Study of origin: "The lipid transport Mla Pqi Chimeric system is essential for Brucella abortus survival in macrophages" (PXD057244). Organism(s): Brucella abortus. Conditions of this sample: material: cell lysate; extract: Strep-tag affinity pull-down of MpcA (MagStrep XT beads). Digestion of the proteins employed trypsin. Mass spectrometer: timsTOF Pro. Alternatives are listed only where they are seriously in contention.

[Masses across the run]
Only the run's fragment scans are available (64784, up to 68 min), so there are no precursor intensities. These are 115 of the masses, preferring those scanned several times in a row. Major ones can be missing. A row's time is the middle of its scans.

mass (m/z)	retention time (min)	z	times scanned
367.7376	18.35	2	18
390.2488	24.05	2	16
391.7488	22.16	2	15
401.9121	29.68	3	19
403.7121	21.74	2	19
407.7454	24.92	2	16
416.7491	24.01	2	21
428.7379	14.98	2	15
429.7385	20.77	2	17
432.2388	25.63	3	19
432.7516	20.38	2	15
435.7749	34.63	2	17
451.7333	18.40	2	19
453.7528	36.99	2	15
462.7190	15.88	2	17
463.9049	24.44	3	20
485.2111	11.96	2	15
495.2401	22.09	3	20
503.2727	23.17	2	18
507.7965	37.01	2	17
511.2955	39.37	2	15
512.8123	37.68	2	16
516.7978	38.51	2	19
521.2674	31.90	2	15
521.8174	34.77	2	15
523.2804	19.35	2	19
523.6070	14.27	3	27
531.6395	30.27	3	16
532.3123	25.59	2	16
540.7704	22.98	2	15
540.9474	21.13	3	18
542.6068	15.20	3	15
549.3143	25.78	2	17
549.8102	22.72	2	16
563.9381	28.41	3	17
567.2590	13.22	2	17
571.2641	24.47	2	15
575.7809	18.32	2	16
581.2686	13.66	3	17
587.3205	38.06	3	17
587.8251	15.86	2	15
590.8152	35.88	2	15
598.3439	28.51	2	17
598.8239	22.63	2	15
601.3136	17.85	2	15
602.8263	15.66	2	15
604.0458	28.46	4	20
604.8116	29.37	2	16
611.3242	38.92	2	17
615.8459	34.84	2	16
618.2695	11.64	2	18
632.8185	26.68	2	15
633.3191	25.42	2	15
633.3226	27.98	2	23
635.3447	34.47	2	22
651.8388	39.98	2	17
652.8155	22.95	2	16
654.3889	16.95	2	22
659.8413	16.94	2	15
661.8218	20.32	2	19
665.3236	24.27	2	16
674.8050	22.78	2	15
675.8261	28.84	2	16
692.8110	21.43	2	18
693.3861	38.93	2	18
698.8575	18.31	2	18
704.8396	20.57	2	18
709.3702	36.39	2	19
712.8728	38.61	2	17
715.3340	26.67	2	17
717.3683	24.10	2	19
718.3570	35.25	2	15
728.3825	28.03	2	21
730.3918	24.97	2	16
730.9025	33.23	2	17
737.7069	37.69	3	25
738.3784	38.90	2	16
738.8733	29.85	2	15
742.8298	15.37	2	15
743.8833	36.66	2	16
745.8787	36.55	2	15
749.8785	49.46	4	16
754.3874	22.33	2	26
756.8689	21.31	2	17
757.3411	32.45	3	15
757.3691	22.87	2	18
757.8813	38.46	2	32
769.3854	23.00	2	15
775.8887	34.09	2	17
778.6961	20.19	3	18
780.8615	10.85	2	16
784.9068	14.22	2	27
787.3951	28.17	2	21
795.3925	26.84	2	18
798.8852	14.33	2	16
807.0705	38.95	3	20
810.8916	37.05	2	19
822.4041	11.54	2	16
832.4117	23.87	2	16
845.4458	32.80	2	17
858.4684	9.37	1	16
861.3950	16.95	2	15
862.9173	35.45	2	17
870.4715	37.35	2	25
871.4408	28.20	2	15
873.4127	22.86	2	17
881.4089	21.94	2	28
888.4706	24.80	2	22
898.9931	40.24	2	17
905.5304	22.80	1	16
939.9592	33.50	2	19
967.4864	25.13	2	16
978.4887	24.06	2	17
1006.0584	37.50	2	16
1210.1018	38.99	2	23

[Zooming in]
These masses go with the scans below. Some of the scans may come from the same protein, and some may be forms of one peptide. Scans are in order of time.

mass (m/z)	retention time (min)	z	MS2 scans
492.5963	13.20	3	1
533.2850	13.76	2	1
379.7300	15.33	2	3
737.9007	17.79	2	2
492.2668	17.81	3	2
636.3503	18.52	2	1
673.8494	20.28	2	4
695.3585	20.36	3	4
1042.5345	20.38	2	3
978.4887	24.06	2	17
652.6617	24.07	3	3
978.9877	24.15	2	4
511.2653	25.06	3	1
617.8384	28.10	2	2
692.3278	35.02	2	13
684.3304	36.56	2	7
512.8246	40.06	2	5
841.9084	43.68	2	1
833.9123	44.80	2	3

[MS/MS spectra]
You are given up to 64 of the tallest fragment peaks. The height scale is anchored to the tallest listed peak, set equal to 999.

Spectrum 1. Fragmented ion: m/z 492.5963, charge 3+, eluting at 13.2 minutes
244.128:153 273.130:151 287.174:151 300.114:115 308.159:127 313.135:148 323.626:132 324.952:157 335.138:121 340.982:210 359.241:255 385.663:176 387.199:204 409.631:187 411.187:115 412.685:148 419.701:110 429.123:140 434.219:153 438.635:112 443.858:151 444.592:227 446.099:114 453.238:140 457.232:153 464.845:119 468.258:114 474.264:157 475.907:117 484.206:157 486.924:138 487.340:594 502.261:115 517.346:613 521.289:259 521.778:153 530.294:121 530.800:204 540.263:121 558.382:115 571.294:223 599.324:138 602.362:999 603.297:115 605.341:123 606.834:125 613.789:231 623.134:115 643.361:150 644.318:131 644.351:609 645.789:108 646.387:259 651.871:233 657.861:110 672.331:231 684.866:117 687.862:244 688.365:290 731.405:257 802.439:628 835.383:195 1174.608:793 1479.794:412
Marked peaks:
| m/z | ion |
|---|---|
| 487.340 | y4 |
| 602.362 | y5 +N[Deamidated] |
| 731.405 | y6 +E |
| 802.439 | y7 +A |
| 530.294 | y9^2+ +EK |
| 1174.608 | y10 +D |
| 644.351 | y11^2+ +L |
| 687.862 | y12^2+ +S |
| 521.289 | y9-18^2+ |
| 521.778 | y9-17^2+ |
| 486.924 | precursor-17^3+ |
| 688.365 | y12^2+ iso1 |
Candidate: TSLDEKAEN[Deamidated]ALRK
Confidence: confident, 99%

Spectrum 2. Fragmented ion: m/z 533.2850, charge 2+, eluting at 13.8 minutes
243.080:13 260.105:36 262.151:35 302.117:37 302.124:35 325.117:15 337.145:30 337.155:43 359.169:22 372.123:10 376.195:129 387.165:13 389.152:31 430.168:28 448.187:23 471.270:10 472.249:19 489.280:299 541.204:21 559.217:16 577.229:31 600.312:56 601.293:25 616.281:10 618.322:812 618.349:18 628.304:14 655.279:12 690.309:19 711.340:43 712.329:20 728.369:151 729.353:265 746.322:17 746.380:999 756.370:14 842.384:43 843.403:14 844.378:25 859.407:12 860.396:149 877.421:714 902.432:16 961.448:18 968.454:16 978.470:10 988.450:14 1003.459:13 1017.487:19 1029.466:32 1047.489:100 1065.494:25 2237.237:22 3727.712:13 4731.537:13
Marked peaks: -
Candidate: not identified
Part of the spectrum fits: STMQELNSR, charge 2, m/z 533.25; its peaks: y2 262.151, y3 376.195, b4 448.187, y4 489.280, b5 577.229, y5 618.322, b6 690.309, y6 746.380, y7 877.421, y8 978.470

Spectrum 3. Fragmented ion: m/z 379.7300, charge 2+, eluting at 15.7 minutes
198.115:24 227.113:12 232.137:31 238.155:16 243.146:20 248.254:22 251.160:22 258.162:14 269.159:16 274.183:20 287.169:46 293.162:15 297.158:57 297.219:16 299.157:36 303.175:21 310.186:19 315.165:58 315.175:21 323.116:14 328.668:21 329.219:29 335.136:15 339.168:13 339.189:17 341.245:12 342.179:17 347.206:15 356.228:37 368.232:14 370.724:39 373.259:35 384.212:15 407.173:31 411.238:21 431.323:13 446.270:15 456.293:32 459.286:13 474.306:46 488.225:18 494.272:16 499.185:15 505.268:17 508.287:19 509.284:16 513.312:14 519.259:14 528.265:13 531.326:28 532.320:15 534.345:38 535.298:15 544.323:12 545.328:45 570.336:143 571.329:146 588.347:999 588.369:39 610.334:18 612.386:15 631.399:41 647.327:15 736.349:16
Marked peaks:
| m/z | ion |
|---|---|
| 274.183 | y2 +VR |
| 373.259 | y3 +V |
| 474.306 | y4 +T |
| 531.326 | y5 +G |
| 588.347 | y6 +G |
| 356.228 | y3-17 |
| 456.293 | y4-18 |
| 513.312 | y5-18 |
| 570.336 | y6-18 |
| 571.329 | y6-17 |
| 370.724 | precursor-18^2+ |
| 315.165 | int GGTV |
Candidate: GIGGTVVR
Confidence: confident, 99%

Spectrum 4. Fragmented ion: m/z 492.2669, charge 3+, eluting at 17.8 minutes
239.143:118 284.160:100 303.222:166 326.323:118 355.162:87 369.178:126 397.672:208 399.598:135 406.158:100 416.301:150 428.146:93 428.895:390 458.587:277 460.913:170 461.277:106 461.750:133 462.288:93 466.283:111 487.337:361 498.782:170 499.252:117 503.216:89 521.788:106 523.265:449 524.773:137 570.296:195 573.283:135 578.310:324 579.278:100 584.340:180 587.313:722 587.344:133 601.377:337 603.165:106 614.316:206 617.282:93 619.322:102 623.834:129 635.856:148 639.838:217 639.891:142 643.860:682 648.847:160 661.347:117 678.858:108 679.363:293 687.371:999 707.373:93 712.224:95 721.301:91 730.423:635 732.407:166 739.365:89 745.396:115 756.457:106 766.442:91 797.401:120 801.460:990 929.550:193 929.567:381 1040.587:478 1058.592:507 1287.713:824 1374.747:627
Compared with scan 1, the neutral mass is about 0.99 Da lighter. Shared peaks include that scan's y4. Moved by the same mass, divided by the ion's charge: that scan's y5 to 601.377, y6 to 730.423, y7 to 801.460, y11^2+ to 643.860, y12^2+ to 687.371.
Marked peaks:
| m/z | ion |
|---|---|
| 416.301 | y3 +LRK |
| 487.337 | y4 +A |
| 601.377 | y5 +N |
| 730.423 | y6 +E |
| 801.460 | y7 +A |
| 929.550 | y8 +K |
| 1058.592 | y9 +E |
| 587.313 | y10^2+ +D |
| 643.860 | y11^2+ +L |
| 687.371 | y12^2+ +S |
| 458.587 | y12^3+ |
| 1040.587 | y9-18 |
| 578.310 | y10-18^2+ |
| 678.858 | y12-17^2+ |
| 284.160 | b3-18 |
Candidate: TSLDEKAENALRK
Confidence: confident, 99%

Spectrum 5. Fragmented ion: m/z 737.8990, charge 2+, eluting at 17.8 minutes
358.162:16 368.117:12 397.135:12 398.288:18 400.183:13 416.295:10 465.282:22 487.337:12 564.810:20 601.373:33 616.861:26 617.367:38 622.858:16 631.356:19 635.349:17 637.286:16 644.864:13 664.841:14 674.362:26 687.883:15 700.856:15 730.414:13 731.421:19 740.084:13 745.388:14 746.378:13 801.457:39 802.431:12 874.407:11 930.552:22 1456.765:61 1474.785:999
The same neutral mass as scan 4, at another charge and at about the same time. The peaks in common include scan 4's y3, y4, y5, y6 and y7.
Marked peaks:
| m/z | ion |
|---|---|
| 416.295 | y3 +LRK |
| 487.337 | y4 +A |
| 601.373 | y5 +N |
| 730.414 | y6 +E |
| 801.457 | y7 +A |
| 465.282 | y8^2+ +K |
| 874.407 | b8 |
| 664.841 | b12^2+ |
| 398.288 | y3-18 |
| 635.349 | y11-17^2+ |
| 1474.785 | precursor |
Candidate: TSLDEKAENALRK
Confidence: probable, 90%

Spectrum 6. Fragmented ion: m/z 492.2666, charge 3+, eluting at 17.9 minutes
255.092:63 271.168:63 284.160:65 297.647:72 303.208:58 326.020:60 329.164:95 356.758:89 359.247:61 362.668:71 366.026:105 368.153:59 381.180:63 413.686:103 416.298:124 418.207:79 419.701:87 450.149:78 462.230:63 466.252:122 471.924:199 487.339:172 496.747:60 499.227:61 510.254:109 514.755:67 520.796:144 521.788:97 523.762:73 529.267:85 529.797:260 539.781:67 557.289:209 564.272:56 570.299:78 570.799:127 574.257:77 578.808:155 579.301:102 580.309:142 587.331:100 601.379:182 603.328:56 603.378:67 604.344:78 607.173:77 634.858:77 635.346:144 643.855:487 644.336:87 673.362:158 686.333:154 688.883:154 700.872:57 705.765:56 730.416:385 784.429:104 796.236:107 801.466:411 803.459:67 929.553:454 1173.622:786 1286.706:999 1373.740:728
Same precursor as scan 4 and at about the same time. The peaks in common include that scan's y3, y4, y5, y6, y7, y8 and y11^2+.
Marked peaks:
| m/z | ion |
|---|---|
| 416.298 | y3 +LRK |
| 487.339 | y4 +A |
| 601.379 | y5 +N |
| 730.416 | y6 +E |
| 801.466 | y7 +A |
| 929.553 | y8 +K |
| 529.797 | y9^2+ +E |
| 1173.622 | y10 +D |
| 1286.706 | y11 +L |
| 643.855 | y11^2+ |
| 1373.740 | y12 +S |
| 784.429 | y7-17 |
| 520.796 | y9-18^2+ |
| 578.808 | y10-17^2+ |
| 634.858 | y11-18^2+ |
| 635.346 | y11-17^2+ |
| 284.160 | b3-18 |
Candidate: TSLDEKAENALRK
Confidence: confident, 99%

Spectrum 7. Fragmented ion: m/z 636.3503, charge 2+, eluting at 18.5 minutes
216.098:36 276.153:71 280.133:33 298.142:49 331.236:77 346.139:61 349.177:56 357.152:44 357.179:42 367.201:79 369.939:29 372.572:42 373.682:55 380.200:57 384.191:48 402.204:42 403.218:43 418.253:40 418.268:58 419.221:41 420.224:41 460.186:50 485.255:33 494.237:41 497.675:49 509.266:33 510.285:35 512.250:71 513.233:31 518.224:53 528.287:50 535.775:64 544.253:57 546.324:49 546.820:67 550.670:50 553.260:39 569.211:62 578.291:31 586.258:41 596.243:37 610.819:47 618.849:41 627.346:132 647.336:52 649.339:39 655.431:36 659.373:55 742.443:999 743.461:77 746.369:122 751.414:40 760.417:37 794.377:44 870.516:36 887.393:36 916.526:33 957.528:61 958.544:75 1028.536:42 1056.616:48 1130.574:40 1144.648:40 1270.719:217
Marked peaks: -
Candidate: none found

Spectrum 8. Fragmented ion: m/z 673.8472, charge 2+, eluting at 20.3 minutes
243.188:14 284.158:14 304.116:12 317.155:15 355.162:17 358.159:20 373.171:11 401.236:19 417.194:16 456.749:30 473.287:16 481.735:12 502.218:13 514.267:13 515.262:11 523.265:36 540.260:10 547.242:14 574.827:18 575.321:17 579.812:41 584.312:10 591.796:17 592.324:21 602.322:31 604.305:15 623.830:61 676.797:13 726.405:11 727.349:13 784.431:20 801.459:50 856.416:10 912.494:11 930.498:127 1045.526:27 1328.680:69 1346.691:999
Relative to scan 6, this peptide measures about 128.10 Da lighter. Shifted by that mass, divided by the ion's charge: that scan's y5 to 473.287 (y4 here), y6 to 602.322 (y5 here), y8 to 801.459 (y7 here), y10 to 1045.526 (y9 here), y11^2+ to 579.812 (y10^2+ here).
Marked peaks:
| m/z | ion |
|---|---|
| 473.287 | y4 |
| 602.322 | y5 +E |
| 801.459 | y7 +KA |
| 401.236 | y7^2+ |
| 930.498 | y8 +E |
| 1045.526 | y9 +D |
| 523.265 | y9^2+ |
| 579.812 | y10^2+ +L |
| 417.194 | b4 |
| 584.312 | y5-18 |
| 784.431 | y7-17 |
| 912.494 | y8-18 |
| 456.749 | y8-18^2+ |
| 514.267 | y9-18^2+ |
| 284.158 | b3-18 |
| 727.349 | b7-18 |
| 856.416 | b8-18 |
| 1346.691 | precursor |
| 355.162 | int DEK-18 |
| 358.159 | int LDE |
| 373.171 | int DEK |
Candidate: TSLDEKAENALR
Confidence: confident, 99%

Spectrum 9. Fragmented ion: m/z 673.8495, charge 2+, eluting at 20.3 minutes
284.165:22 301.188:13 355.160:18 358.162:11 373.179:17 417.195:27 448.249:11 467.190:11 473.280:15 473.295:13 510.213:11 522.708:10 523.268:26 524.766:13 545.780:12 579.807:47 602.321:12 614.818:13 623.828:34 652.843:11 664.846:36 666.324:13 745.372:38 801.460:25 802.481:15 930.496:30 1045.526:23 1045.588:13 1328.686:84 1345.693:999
Same precursor as scan 8 and at about the same time. The peaks in common include that scan's b4, y4, y5, y7, y8, y9, y9^2+ and y10^2+.
Marked peaks:
| m/z | ion |
|---|---|
| 473.280 | y4 |
| 602.321 | y5 +E |
| 801.460 | y7 +KA |
| 930.496 | y8 +E |
| 1045.526 | y9 +D |
| 523.268 | y9^2+ |
| 579.807 | y10^2+ +L |
| 417.195 | b4 |
| 745.372 | b7 +EKA |
| 614.818 | y11-17^2+ |
| 284.165 | b3-18 |
| 664.846 | precursor-18^2+ |
Candidate: TSLDEKAENALR
Confidence: confident, 99%

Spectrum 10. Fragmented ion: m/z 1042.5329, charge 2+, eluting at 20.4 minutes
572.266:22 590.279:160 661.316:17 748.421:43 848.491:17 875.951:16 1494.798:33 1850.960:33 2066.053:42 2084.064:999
Marked peaks:
| m/z | ion |
|---|---|
| 590.279 | y7 |
| 661.316 | y8 +A |
| 848.491 | b8 |
| 1494.798 | b15 |
| 1850.960 | b19 |
| 572.266 | y7-18 |
| 2084.064 | precursor |
Candidate: KAIAEHVVSSATQTAPTGTSGA
Confidence: possible, 60%

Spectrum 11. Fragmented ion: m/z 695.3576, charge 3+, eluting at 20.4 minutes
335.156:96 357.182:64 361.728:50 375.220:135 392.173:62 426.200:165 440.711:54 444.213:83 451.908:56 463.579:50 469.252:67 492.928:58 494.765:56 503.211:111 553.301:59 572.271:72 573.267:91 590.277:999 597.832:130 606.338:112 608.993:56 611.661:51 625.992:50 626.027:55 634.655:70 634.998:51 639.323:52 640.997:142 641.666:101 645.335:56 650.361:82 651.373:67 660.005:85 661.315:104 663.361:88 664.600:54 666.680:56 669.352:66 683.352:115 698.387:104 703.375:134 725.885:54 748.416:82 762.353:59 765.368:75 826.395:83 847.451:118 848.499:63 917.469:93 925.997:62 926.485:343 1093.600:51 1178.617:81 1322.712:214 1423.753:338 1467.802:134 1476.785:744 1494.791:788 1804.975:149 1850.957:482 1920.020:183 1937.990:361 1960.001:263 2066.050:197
Marked peaks:
| m/z | ion |
|---|---|
| 335.156 | y4 |
| 590.277 | y7 +PTG |
| 661.315 | y8 +A |
| 650.361 | b6 |
| 375.220 | b7^2+ +V |
| 848.499 | b8 +V |
| 1093.600 | b11 +SSA |
| 597.832 | b12^2+ +T |
| 1322.712 | b13 +Q |
| 1423.753 | b14 +T |
| 1494.791 | b15 +A |
| 1850.957 | b19 |
| 1937.990 | b20 +S |
| 572.271 | y7-18 |
| 703.375 | b14-18^2+ |
| 1476.785 | b15-18 |
| 917.469 | b19-17^2+ |
Candidate: KAIAEHVVSSATQTAPTGTSGA
Confidence: confident, 99%

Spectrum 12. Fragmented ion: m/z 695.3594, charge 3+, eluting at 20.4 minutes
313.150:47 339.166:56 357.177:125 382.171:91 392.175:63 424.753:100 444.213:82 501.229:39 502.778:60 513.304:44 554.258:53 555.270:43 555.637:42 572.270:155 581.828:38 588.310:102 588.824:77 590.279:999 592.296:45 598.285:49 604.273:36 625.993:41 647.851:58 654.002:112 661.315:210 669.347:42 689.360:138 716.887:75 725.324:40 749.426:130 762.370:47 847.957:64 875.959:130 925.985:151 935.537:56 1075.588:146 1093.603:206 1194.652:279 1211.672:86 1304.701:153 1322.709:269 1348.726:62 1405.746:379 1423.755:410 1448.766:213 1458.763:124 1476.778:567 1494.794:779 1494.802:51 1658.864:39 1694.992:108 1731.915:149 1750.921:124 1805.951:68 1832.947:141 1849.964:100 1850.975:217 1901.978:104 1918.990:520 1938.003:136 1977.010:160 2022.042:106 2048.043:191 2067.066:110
Same precursor as scan 11 and at about the same time. Shared peaks include scan 11's b11, b13, b14, b15, b19, b20, y7 and y8.
Marked peaks:
| m/z | ion |
|---|---|
| 392.175 | y5 |
| 590.279 | y7 +PT |
| 661.315 | y8 +A |
| 762.370 | y9 +T |
| 513.304 | b5 |
| 749.426 | b7 +HV |
| 424.753 | b8^2+ +V |
| 935.537 | b9 +S |
| 1093.603 | b11 +SA |
| 1194.652 | b12 +T |
| 1322.709 | b13 +Q |
| 1423.755 | b14 +T |
| 1494.794 | b15 +A |
| 1850.975 | b19 |
| 925.985 | b19^2+ |
| 1938.003 | b20 +S |
| 572.270 | y7-18 |
| 502.778 | b10-18^2+ |
| 1075.588 | b11-18 |
| 588.824 | b12-18^2+ |
| 1304.701 | b13-18 |
| 1405.746 | b14-18 |
| 1476.778 | b15-18 |
| 1731.915 | b18-18 |
| 1832.947 | b19-18 |
| 1977.010 | b21-18 |
| 689.360 | precursor-18^3+ |
| 357.177 | int PTGT |
| 444.213 | int PTGTS |
| 501.229 | int PTGTSG |
Candidate: KAIAEHVVSSATQTAPTGTSGA
Confidence: confident, 99%

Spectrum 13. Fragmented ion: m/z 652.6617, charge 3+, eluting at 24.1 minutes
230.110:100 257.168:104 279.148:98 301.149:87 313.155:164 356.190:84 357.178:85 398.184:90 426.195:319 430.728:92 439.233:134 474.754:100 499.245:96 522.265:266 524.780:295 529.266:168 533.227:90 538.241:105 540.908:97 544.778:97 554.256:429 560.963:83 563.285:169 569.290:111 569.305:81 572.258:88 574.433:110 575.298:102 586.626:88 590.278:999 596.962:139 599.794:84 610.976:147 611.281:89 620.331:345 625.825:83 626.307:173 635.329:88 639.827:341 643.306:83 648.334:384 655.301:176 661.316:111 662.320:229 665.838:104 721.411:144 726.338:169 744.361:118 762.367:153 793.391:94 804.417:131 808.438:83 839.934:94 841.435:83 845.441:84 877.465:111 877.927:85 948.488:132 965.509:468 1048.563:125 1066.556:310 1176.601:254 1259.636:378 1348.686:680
Relative to scan 11, this peptide measures about 128.09 Da lighter. Shared peaks include scan 11's y7 and y8. Shifted by that mass: that scan's b6 to 522.265 (b5 here), b11 to 965.509 (b10 here).
Marked peaks:
| m/z | ion |
|---|---|
| 590.278 | y7 |
| 661.316 | y8 +A |
| 762.367 | y9 +T |
| 522.265 | b5 |
| 965.509 | b10 |
| 1066.556 | b11 +T |
| 648.334 | b13^2+ +QT |
| 643.306 | y8-18 |
| 744.361 | y9-18 |
| 524.780 | b11-18^2+ |
| 1176.601 | b12-18 |
| 639.827 | b13-17^2+ |
| 1348.686 | b14-18 |
| 301.149 | int ATQ |
| 357.178 | int PTGT |
Candidate: AIAEHVVSSATQTAPTGTSGA
Confidence: probable, 90%

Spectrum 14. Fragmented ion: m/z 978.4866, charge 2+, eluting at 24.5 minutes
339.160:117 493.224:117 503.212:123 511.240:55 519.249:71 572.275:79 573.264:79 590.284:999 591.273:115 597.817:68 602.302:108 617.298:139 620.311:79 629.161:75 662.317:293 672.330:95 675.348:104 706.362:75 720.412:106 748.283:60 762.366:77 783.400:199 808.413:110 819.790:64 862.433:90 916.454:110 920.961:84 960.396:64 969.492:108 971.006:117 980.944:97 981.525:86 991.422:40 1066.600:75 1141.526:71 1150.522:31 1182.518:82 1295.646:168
Relative to scan 11, this peptide measures about 128.09 Da lighter. Shared peaks include that scan's y7. Moved by the same mass: scan 11's b8 to 720.412 (b7 here), b14 to 1295.646 (b13 here).
Marked peaks:
| m/z | ion |
|---|---|
| 493.224 | y6 |
| 590.284 | y7 +P |
| 762.366 | y9 +TA |
| 720.412 | b7 |
| 597.817 | b12^2+ |
| 1295.646 | b13 +T |
| 572.275 | y7-18 |
| 675.348 | b14-17^2+ |
| 969.492 | precursor-18^2+ |
Candidate: AIAEHVVSSATQTAPTGTSGA
Confidence: probable, 90%

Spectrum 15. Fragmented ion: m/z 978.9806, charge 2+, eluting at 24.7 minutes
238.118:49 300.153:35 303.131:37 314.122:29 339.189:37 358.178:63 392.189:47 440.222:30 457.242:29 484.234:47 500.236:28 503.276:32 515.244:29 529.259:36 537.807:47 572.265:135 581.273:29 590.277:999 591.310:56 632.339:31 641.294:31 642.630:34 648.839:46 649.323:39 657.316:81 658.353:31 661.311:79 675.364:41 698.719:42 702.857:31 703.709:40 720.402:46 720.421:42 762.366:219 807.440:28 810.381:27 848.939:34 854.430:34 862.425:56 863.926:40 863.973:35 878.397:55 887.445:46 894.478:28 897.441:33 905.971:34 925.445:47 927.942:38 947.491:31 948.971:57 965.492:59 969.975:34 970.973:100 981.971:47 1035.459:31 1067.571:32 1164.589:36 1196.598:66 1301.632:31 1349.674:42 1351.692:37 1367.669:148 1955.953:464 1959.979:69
Relative to scan 13, this peptide measures about 0.98 Da heavier. The peaks in common include that scan's b10, y7, y8 and y9.
Marked peaks:
| m/z | ion |
|---|---|
| 590.277 | y7 |
| 661.311 | y8 +A |
| 762.366 | y9 +T |
| 720.402 | b7 |
| 807.440 | b8 +S |
| 894.478 | b9 +S |
| 965.492 | b10 +A |
| 1367.669 | b14 |
| 862.425 | b18^2+ |
| 572.265 | y7-18 |
| 878.397 | y19-17^2+ |
| 947.491 | b10-18 |
| 1349.674 | b14-18 |
| 897.441 | b19-17^2+ |
| 925.445 | b20-18^2+ |
| 969.975 | precursor-18^2+ |
| 303.131 | int GTSG |
Candidate: AIAEHVVSSATQ[Deamidated]TAPTGTSGA
Confidence: probable, 90%

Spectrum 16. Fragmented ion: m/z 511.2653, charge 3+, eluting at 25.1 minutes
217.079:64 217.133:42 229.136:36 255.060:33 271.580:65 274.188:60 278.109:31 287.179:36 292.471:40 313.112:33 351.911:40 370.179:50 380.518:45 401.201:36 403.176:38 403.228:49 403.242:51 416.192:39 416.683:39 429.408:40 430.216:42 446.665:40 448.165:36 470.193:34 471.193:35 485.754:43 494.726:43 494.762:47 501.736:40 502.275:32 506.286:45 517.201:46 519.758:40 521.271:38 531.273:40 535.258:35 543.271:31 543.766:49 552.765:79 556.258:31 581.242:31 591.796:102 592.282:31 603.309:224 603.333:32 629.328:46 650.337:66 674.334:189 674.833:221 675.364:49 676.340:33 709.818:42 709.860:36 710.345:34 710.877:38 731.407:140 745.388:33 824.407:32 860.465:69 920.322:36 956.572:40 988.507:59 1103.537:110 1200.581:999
Marked peaks:
| m/z | ion |
|---|---|
| 274.188 | y2 +VR |
| 403.228 | y3 +E |
| 603.309 | y5 +AE |
| 731.407 | y6 +K |
| 988.507 | y8 +EQ |
| 494.762 | y8^2+ |
| 1103.537 | y9 +D |
| 1200.581 | y10 +P |
| 674.334 | y11^2+ +F |
| 709.860 | y12^2+ +A |
| 485.754 | y8-18^2+ |
| 543.271 | y9-18^2+ |
| 543.766 | y9-17^2+ |
| 591.796 | y10-18^2+ |
| 592.282 | y10-17^2+ |
| 470.193 | int PDEQ |
| 674.833 | y11^2+ iso1 |
Candidate: IAFPDEQKAEEVR
Confidence: confident, 99%

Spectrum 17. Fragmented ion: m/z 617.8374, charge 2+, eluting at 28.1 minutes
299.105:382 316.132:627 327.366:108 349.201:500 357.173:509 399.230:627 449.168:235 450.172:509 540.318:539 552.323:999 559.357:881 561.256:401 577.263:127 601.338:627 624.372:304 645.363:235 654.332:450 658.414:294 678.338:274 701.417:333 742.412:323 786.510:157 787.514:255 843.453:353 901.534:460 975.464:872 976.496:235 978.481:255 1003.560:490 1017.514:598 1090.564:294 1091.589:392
Marked peaks:
| m/z | ion |
|---|---|
| 658.414 | y6 |
| 786.510 | y7 +K |
| 901.534 | y8 +D |
| 552.323 | y10^2+ +TT |
| 449.168 | b4 |
| 577.263 | b5 +K |
| 975.464 | b9 |
| 316.132 | b3-18 |
Candidate: MTTDKVLADLK
Confidence: confident, 99%

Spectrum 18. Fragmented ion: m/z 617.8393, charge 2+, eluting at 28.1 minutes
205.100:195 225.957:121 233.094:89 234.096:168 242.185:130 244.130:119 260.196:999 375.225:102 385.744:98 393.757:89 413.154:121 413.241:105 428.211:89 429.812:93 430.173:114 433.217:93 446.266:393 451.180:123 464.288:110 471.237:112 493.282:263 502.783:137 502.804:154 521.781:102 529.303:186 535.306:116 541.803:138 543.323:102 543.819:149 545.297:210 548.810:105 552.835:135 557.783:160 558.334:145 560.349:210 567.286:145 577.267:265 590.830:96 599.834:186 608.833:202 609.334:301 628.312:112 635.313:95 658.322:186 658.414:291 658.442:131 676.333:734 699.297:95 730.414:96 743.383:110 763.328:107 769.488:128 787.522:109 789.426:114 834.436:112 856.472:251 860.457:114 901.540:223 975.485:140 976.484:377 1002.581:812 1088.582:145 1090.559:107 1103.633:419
The same precursor as scan 17 and at about the same time. Recurring here: scan 17's b5, b9, y6 and y8.
Marked peaks:
| m/z | ion |
|---|---|
| 260.196 | y2 +LK |
| 375.225 | y3 +D |
| 446.266 | y4 +A |
| 658.414 | y6 +VL |
| 393.757 | y7^2+ +K |
| 901.540 | y8 +D |
| 1002.581 | y9 +T |
| 1103.633 | y10 +T |
| 233.094 | b2 +MT |
| 577.267 | b5 +TDK |
| 676.333 | b6 +V |
| 789.426 | b7 +L |
| 860.457 | b8 +A |
| 975.485 | b9 +D |
| 1088.582 | b10 +L |
| 242.185 | y2-18 |
| 769.488 | y7-17 |
| 493.282 | y9-17^2+ |
| 543.323 | y10-18^2+ |
| 658.322 | b6-18 |
| 205.100 | a2 |
| 608.833 | precursor-18^2+ |
| 609.334 | precursor-17^2+ |
| 244.130 | int DK |
| 413.241 | int LADL |
Candidate: MTTDKVLADLK
Confidence: confident, 99%

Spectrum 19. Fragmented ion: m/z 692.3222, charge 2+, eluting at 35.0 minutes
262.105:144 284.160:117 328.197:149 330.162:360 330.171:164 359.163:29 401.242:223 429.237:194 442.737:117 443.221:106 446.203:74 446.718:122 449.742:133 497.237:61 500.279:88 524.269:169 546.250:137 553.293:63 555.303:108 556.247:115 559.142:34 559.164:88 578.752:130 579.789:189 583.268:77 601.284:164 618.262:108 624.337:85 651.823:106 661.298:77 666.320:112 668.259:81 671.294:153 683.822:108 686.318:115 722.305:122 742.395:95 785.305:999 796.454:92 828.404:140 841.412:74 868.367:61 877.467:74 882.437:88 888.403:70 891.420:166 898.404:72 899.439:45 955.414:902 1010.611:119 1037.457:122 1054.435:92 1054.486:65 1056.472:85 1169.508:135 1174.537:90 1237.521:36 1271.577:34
Marked peaks:
| m/z | ion |
|---|---|
| 785.305 | y6 |
| 898.404 | y7 +I |
| 955.414 | y8 +G |
| 1054.486 | y9 +V |
| 1169.508 | y10 +D |
| 330.162 | b3 +LTD |
| 429.237 | b4 +V |
| 1237.521 | b11 |
| 891.420 | y8-64 |
| 1037.457 | y9-17 |
| 683.822 | precursor-17^2+ |
Candidate: LTDVGIDDNFM[Oxidation]K
Confidence: probable, 90%

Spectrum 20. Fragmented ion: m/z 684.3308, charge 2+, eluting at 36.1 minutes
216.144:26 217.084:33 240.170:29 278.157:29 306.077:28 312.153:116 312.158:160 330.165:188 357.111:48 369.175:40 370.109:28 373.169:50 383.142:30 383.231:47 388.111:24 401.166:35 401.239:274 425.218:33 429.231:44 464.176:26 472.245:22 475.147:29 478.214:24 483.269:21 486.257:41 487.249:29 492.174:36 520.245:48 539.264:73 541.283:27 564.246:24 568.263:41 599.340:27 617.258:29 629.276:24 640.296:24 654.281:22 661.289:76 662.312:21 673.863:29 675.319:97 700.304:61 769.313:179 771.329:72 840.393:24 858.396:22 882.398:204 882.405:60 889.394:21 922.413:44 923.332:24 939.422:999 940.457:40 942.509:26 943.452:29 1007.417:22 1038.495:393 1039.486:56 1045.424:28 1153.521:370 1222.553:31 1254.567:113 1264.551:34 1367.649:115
Compared with scan 19, this peptide measures about 15.98 Da lighter. Shared peaks include that scan's b3 and b4. Moved by the same mass: that scan's y6 to 769.313, y7 to 882.405, y8 to 939.422, y9 to 1038.495, y10 to 1153.521.
Marked peaks:
| m/z | ion |
|---|---|
| 278.157 | y2 +MK |
| 425.218 | y3 +F |
| 539.264 | y4 +N |
| 654.281 | y5 +D |
| 769.313 | y6 +D |
| 882.405 | y7 +I |
| 939.422 | y8 +G |
| 1038.495 | y9 +V |
| 1153.521 | y10 +D |
| 1254.567 | y11 +T |
| 330.165 | b3 +LTD |
| 429.231 | b4 +V |
| 486.257 | b5 +G |
| 599.340 | b6 +I |
| 943.452 | b9 +DDN |
| 922.413 | y8-17 |
| 568.263 | y10-18^2+ |
| 312.153 | b3-18 |
| 401.239 | a4 |
| 675.319 | precursor-18^2+ |
| 1367.649 | precursor |
| 217.084 | int TD |
| 373.169 | int TDVG |
| 401.166 | int GIDD |
| 492.174 | int DDNF |
Candidate: LTDVGIDDNFMK
Confidence: confident, 99%

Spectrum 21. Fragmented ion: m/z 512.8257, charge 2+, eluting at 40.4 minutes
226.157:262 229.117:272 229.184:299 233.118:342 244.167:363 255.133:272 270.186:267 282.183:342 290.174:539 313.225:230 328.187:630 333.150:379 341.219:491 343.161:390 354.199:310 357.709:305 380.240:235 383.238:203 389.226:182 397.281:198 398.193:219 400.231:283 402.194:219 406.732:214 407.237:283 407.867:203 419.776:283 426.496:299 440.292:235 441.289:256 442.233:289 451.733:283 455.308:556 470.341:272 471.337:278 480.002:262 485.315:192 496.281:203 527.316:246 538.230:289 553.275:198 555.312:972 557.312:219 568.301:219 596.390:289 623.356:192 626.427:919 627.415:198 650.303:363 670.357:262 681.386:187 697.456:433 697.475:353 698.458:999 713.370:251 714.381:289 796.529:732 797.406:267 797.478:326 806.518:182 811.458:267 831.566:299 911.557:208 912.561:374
Marked peaks:
| m/z | ion |
|---|---|
| 244.167 | y2 +PK |
| 470.341 | y4 +IL |
| 626.427 | y6 +GV |
| 697.456 | y7 +A |
| 796.529 | y8 +V |
| 911.557 | y9 +D |
| 229.117 | b2 +LD |
| 328.187 | b3 +V |
| 555.312 | b6 +AGV |
| 226.157 | y2-18 |
| 527.316 | a6 |
| 341.219 | int AGVI |
| 343.161 | int DVAG |
Candidate: LDVAGVILPK
Confidence: confident, 99%

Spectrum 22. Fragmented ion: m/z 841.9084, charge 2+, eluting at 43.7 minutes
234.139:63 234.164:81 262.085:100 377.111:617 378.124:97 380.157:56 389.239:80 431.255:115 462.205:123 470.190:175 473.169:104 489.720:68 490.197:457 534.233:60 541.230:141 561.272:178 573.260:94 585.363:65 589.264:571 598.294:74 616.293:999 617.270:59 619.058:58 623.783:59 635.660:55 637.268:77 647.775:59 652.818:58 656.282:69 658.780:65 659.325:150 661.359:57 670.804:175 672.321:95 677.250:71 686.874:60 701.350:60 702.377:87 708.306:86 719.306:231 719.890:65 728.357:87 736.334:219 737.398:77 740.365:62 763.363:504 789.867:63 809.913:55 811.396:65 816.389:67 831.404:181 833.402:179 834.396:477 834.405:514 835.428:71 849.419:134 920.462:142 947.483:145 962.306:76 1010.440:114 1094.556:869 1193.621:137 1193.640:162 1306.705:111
Marked peaks:
| m/z | ion |
|---|---|
| 616.293 | y5 |
| 763.363 | y6 +F |
| 834.396 | y7 +A |
| 947.483 | y8 +I |
| 1094.556 | y9 +F |
| 1193.621 | y10 +V |
| 1306.705 | y11 +L |
| 262.085 | b2 +M[Oxidation]N |
| 377.111 | b3 +D |
| 490.197 | b4 +L |
| 589.264 | b5 +V |
| 736.334 | b6 +F |
| 849.419 | b7 +I |
| 920.462 | b8 +A |
| 816.389 | y7-18 |
| 473.169 | b4-17 |
| 719.306 | b6-17 |
| 831.404 | b7-18 |
| 462.205 | a4 |
| 561.272 | a5 |
| 809.913 | precursor-64^2+ |
| 833.402 | precursor-17^2+ |
| 470.190 | int PDEQ |
Candidate: M[Oxidation]NDLVFIAFPDEQK
Confidence: confident, 99%

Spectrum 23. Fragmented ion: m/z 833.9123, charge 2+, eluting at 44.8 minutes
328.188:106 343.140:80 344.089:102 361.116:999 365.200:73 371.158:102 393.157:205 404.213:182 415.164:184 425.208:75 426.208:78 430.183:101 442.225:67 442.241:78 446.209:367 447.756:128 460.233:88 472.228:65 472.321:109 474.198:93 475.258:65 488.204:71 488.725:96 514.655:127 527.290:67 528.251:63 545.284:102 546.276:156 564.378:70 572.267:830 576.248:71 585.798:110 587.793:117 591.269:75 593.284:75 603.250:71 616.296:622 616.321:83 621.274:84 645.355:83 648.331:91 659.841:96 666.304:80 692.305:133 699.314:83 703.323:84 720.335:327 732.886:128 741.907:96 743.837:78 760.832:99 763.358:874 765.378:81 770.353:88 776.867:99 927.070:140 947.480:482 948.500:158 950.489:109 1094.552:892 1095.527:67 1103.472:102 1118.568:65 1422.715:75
Relative to scan 22, the neutral mass is about 15.99 Da lighter. Shared peaks include scan 22's y5, y6, y8 and y9. Shifted by that mass: that scan's b3 to 361.116, b4 to 474.198, b6 to 720.335.
Marked peaks:
| m/z | ion |
|---|---|
| 404.213 | y3 +EQK |
| 616.296 | y5 +PD |
| 763.358 | y6 +F |
| 947.480 | y8 +IA |
| 1094.552 | y9 +F |
| 361.116 | b3 +MND |
| 474.198 | b4 +L |
| 720.335 | b6 +VF |
| 344.089 | b3-17 |
| 446.209 | a4 |
| 328.188 | int DLV |
| 442.225 | int NDLV |
Candidate: MNDLVFIAFPDEQK
Confidence: confident, 99%

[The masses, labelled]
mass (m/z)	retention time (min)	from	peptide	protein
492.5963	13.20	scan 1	TSLDEKAEN[Deamidated]ALRK	DUF1269 domain-containing protein (Q577E7)
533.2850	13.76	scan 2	unassigned	-
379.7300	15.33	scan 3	GIGGTVVR	DUF1269 domain-containing protein (Q577E7)
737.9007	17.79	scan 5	TSLDEKAENALRK	DUF1269 domain-containing protein (Q577E7)
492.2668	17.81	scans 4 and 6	TSLDEKAENALRK	DUF1269 domain-containing protein (Q577E7)
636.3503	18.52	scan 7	unassigned	-
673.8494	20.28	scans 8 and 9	TSLDEKAENALR	DUF1269 domain-containing protein (Q577E7)
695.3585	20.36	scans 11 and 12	KAIAEHVVSSATQTAPTGTSGA	DUF1269 domain-containing protein (Q577E7)
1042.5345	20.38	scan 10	KAIAEHVVSSATQTAPTGTSGA (uncertain)	DUF1269 domain-containing protein (Q577E7), if the peptide is right
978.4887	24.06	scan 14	AIAEHVVSSATQTAPTGTSGA	DUF1269 domain-containing protein (Q577E7)
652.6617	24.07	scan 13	AIAEHVVSSATQTAPTGTSGA	DUF1269 domain-containing protein (Q577E7)
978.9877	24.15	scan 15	AIAEHVVSSATQ[Deamidated]TAPTGTSGA	DUF1269 domain-containing protein (Q577E7)
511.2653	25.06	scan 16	IAFPDEQKAEEVR	DUF1269 domain-containing protein (Q577E7)
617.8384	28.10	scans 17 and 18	MTTDKVLADLK	DUF1269 domain-containing protein (Q577E7)
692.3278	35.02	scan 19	LTDVGIDDNFM[Oxidation]K	DUF1269 domain-containing protein (Q577E7)
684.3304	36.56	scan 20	LTDVGIDDNFMK	DUF1269 domain-containing protein (Q577E7)
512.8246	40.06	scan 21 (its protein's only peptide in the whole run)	LDVAGVILPK	Hypothetical citrate lyase, beta subunit (Q579S7) (rests on one peptide)
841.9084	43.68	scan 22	M[Oxidation]NDLVFIAFPDEQK	DUF1269 domain-containing protein (Q577E7)
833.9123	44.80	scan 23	MNDLVFIAFPDEQK	DUF1269 domain-containing protein (Q577E7)

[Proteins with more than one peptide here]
- Scans 1, 3, 4, 5, 6, 8, 9, 11, 12, 13, 14, 15, 16, 17, 18, 19, 20, 22 and 23: 9 peptides of DUF1269 domain-containing protein (BruAb2_0845, Q577E7). These scans cover residues 1-19, 94-105 and 125-177 of its 177 residues. Scan 10 may belong here too.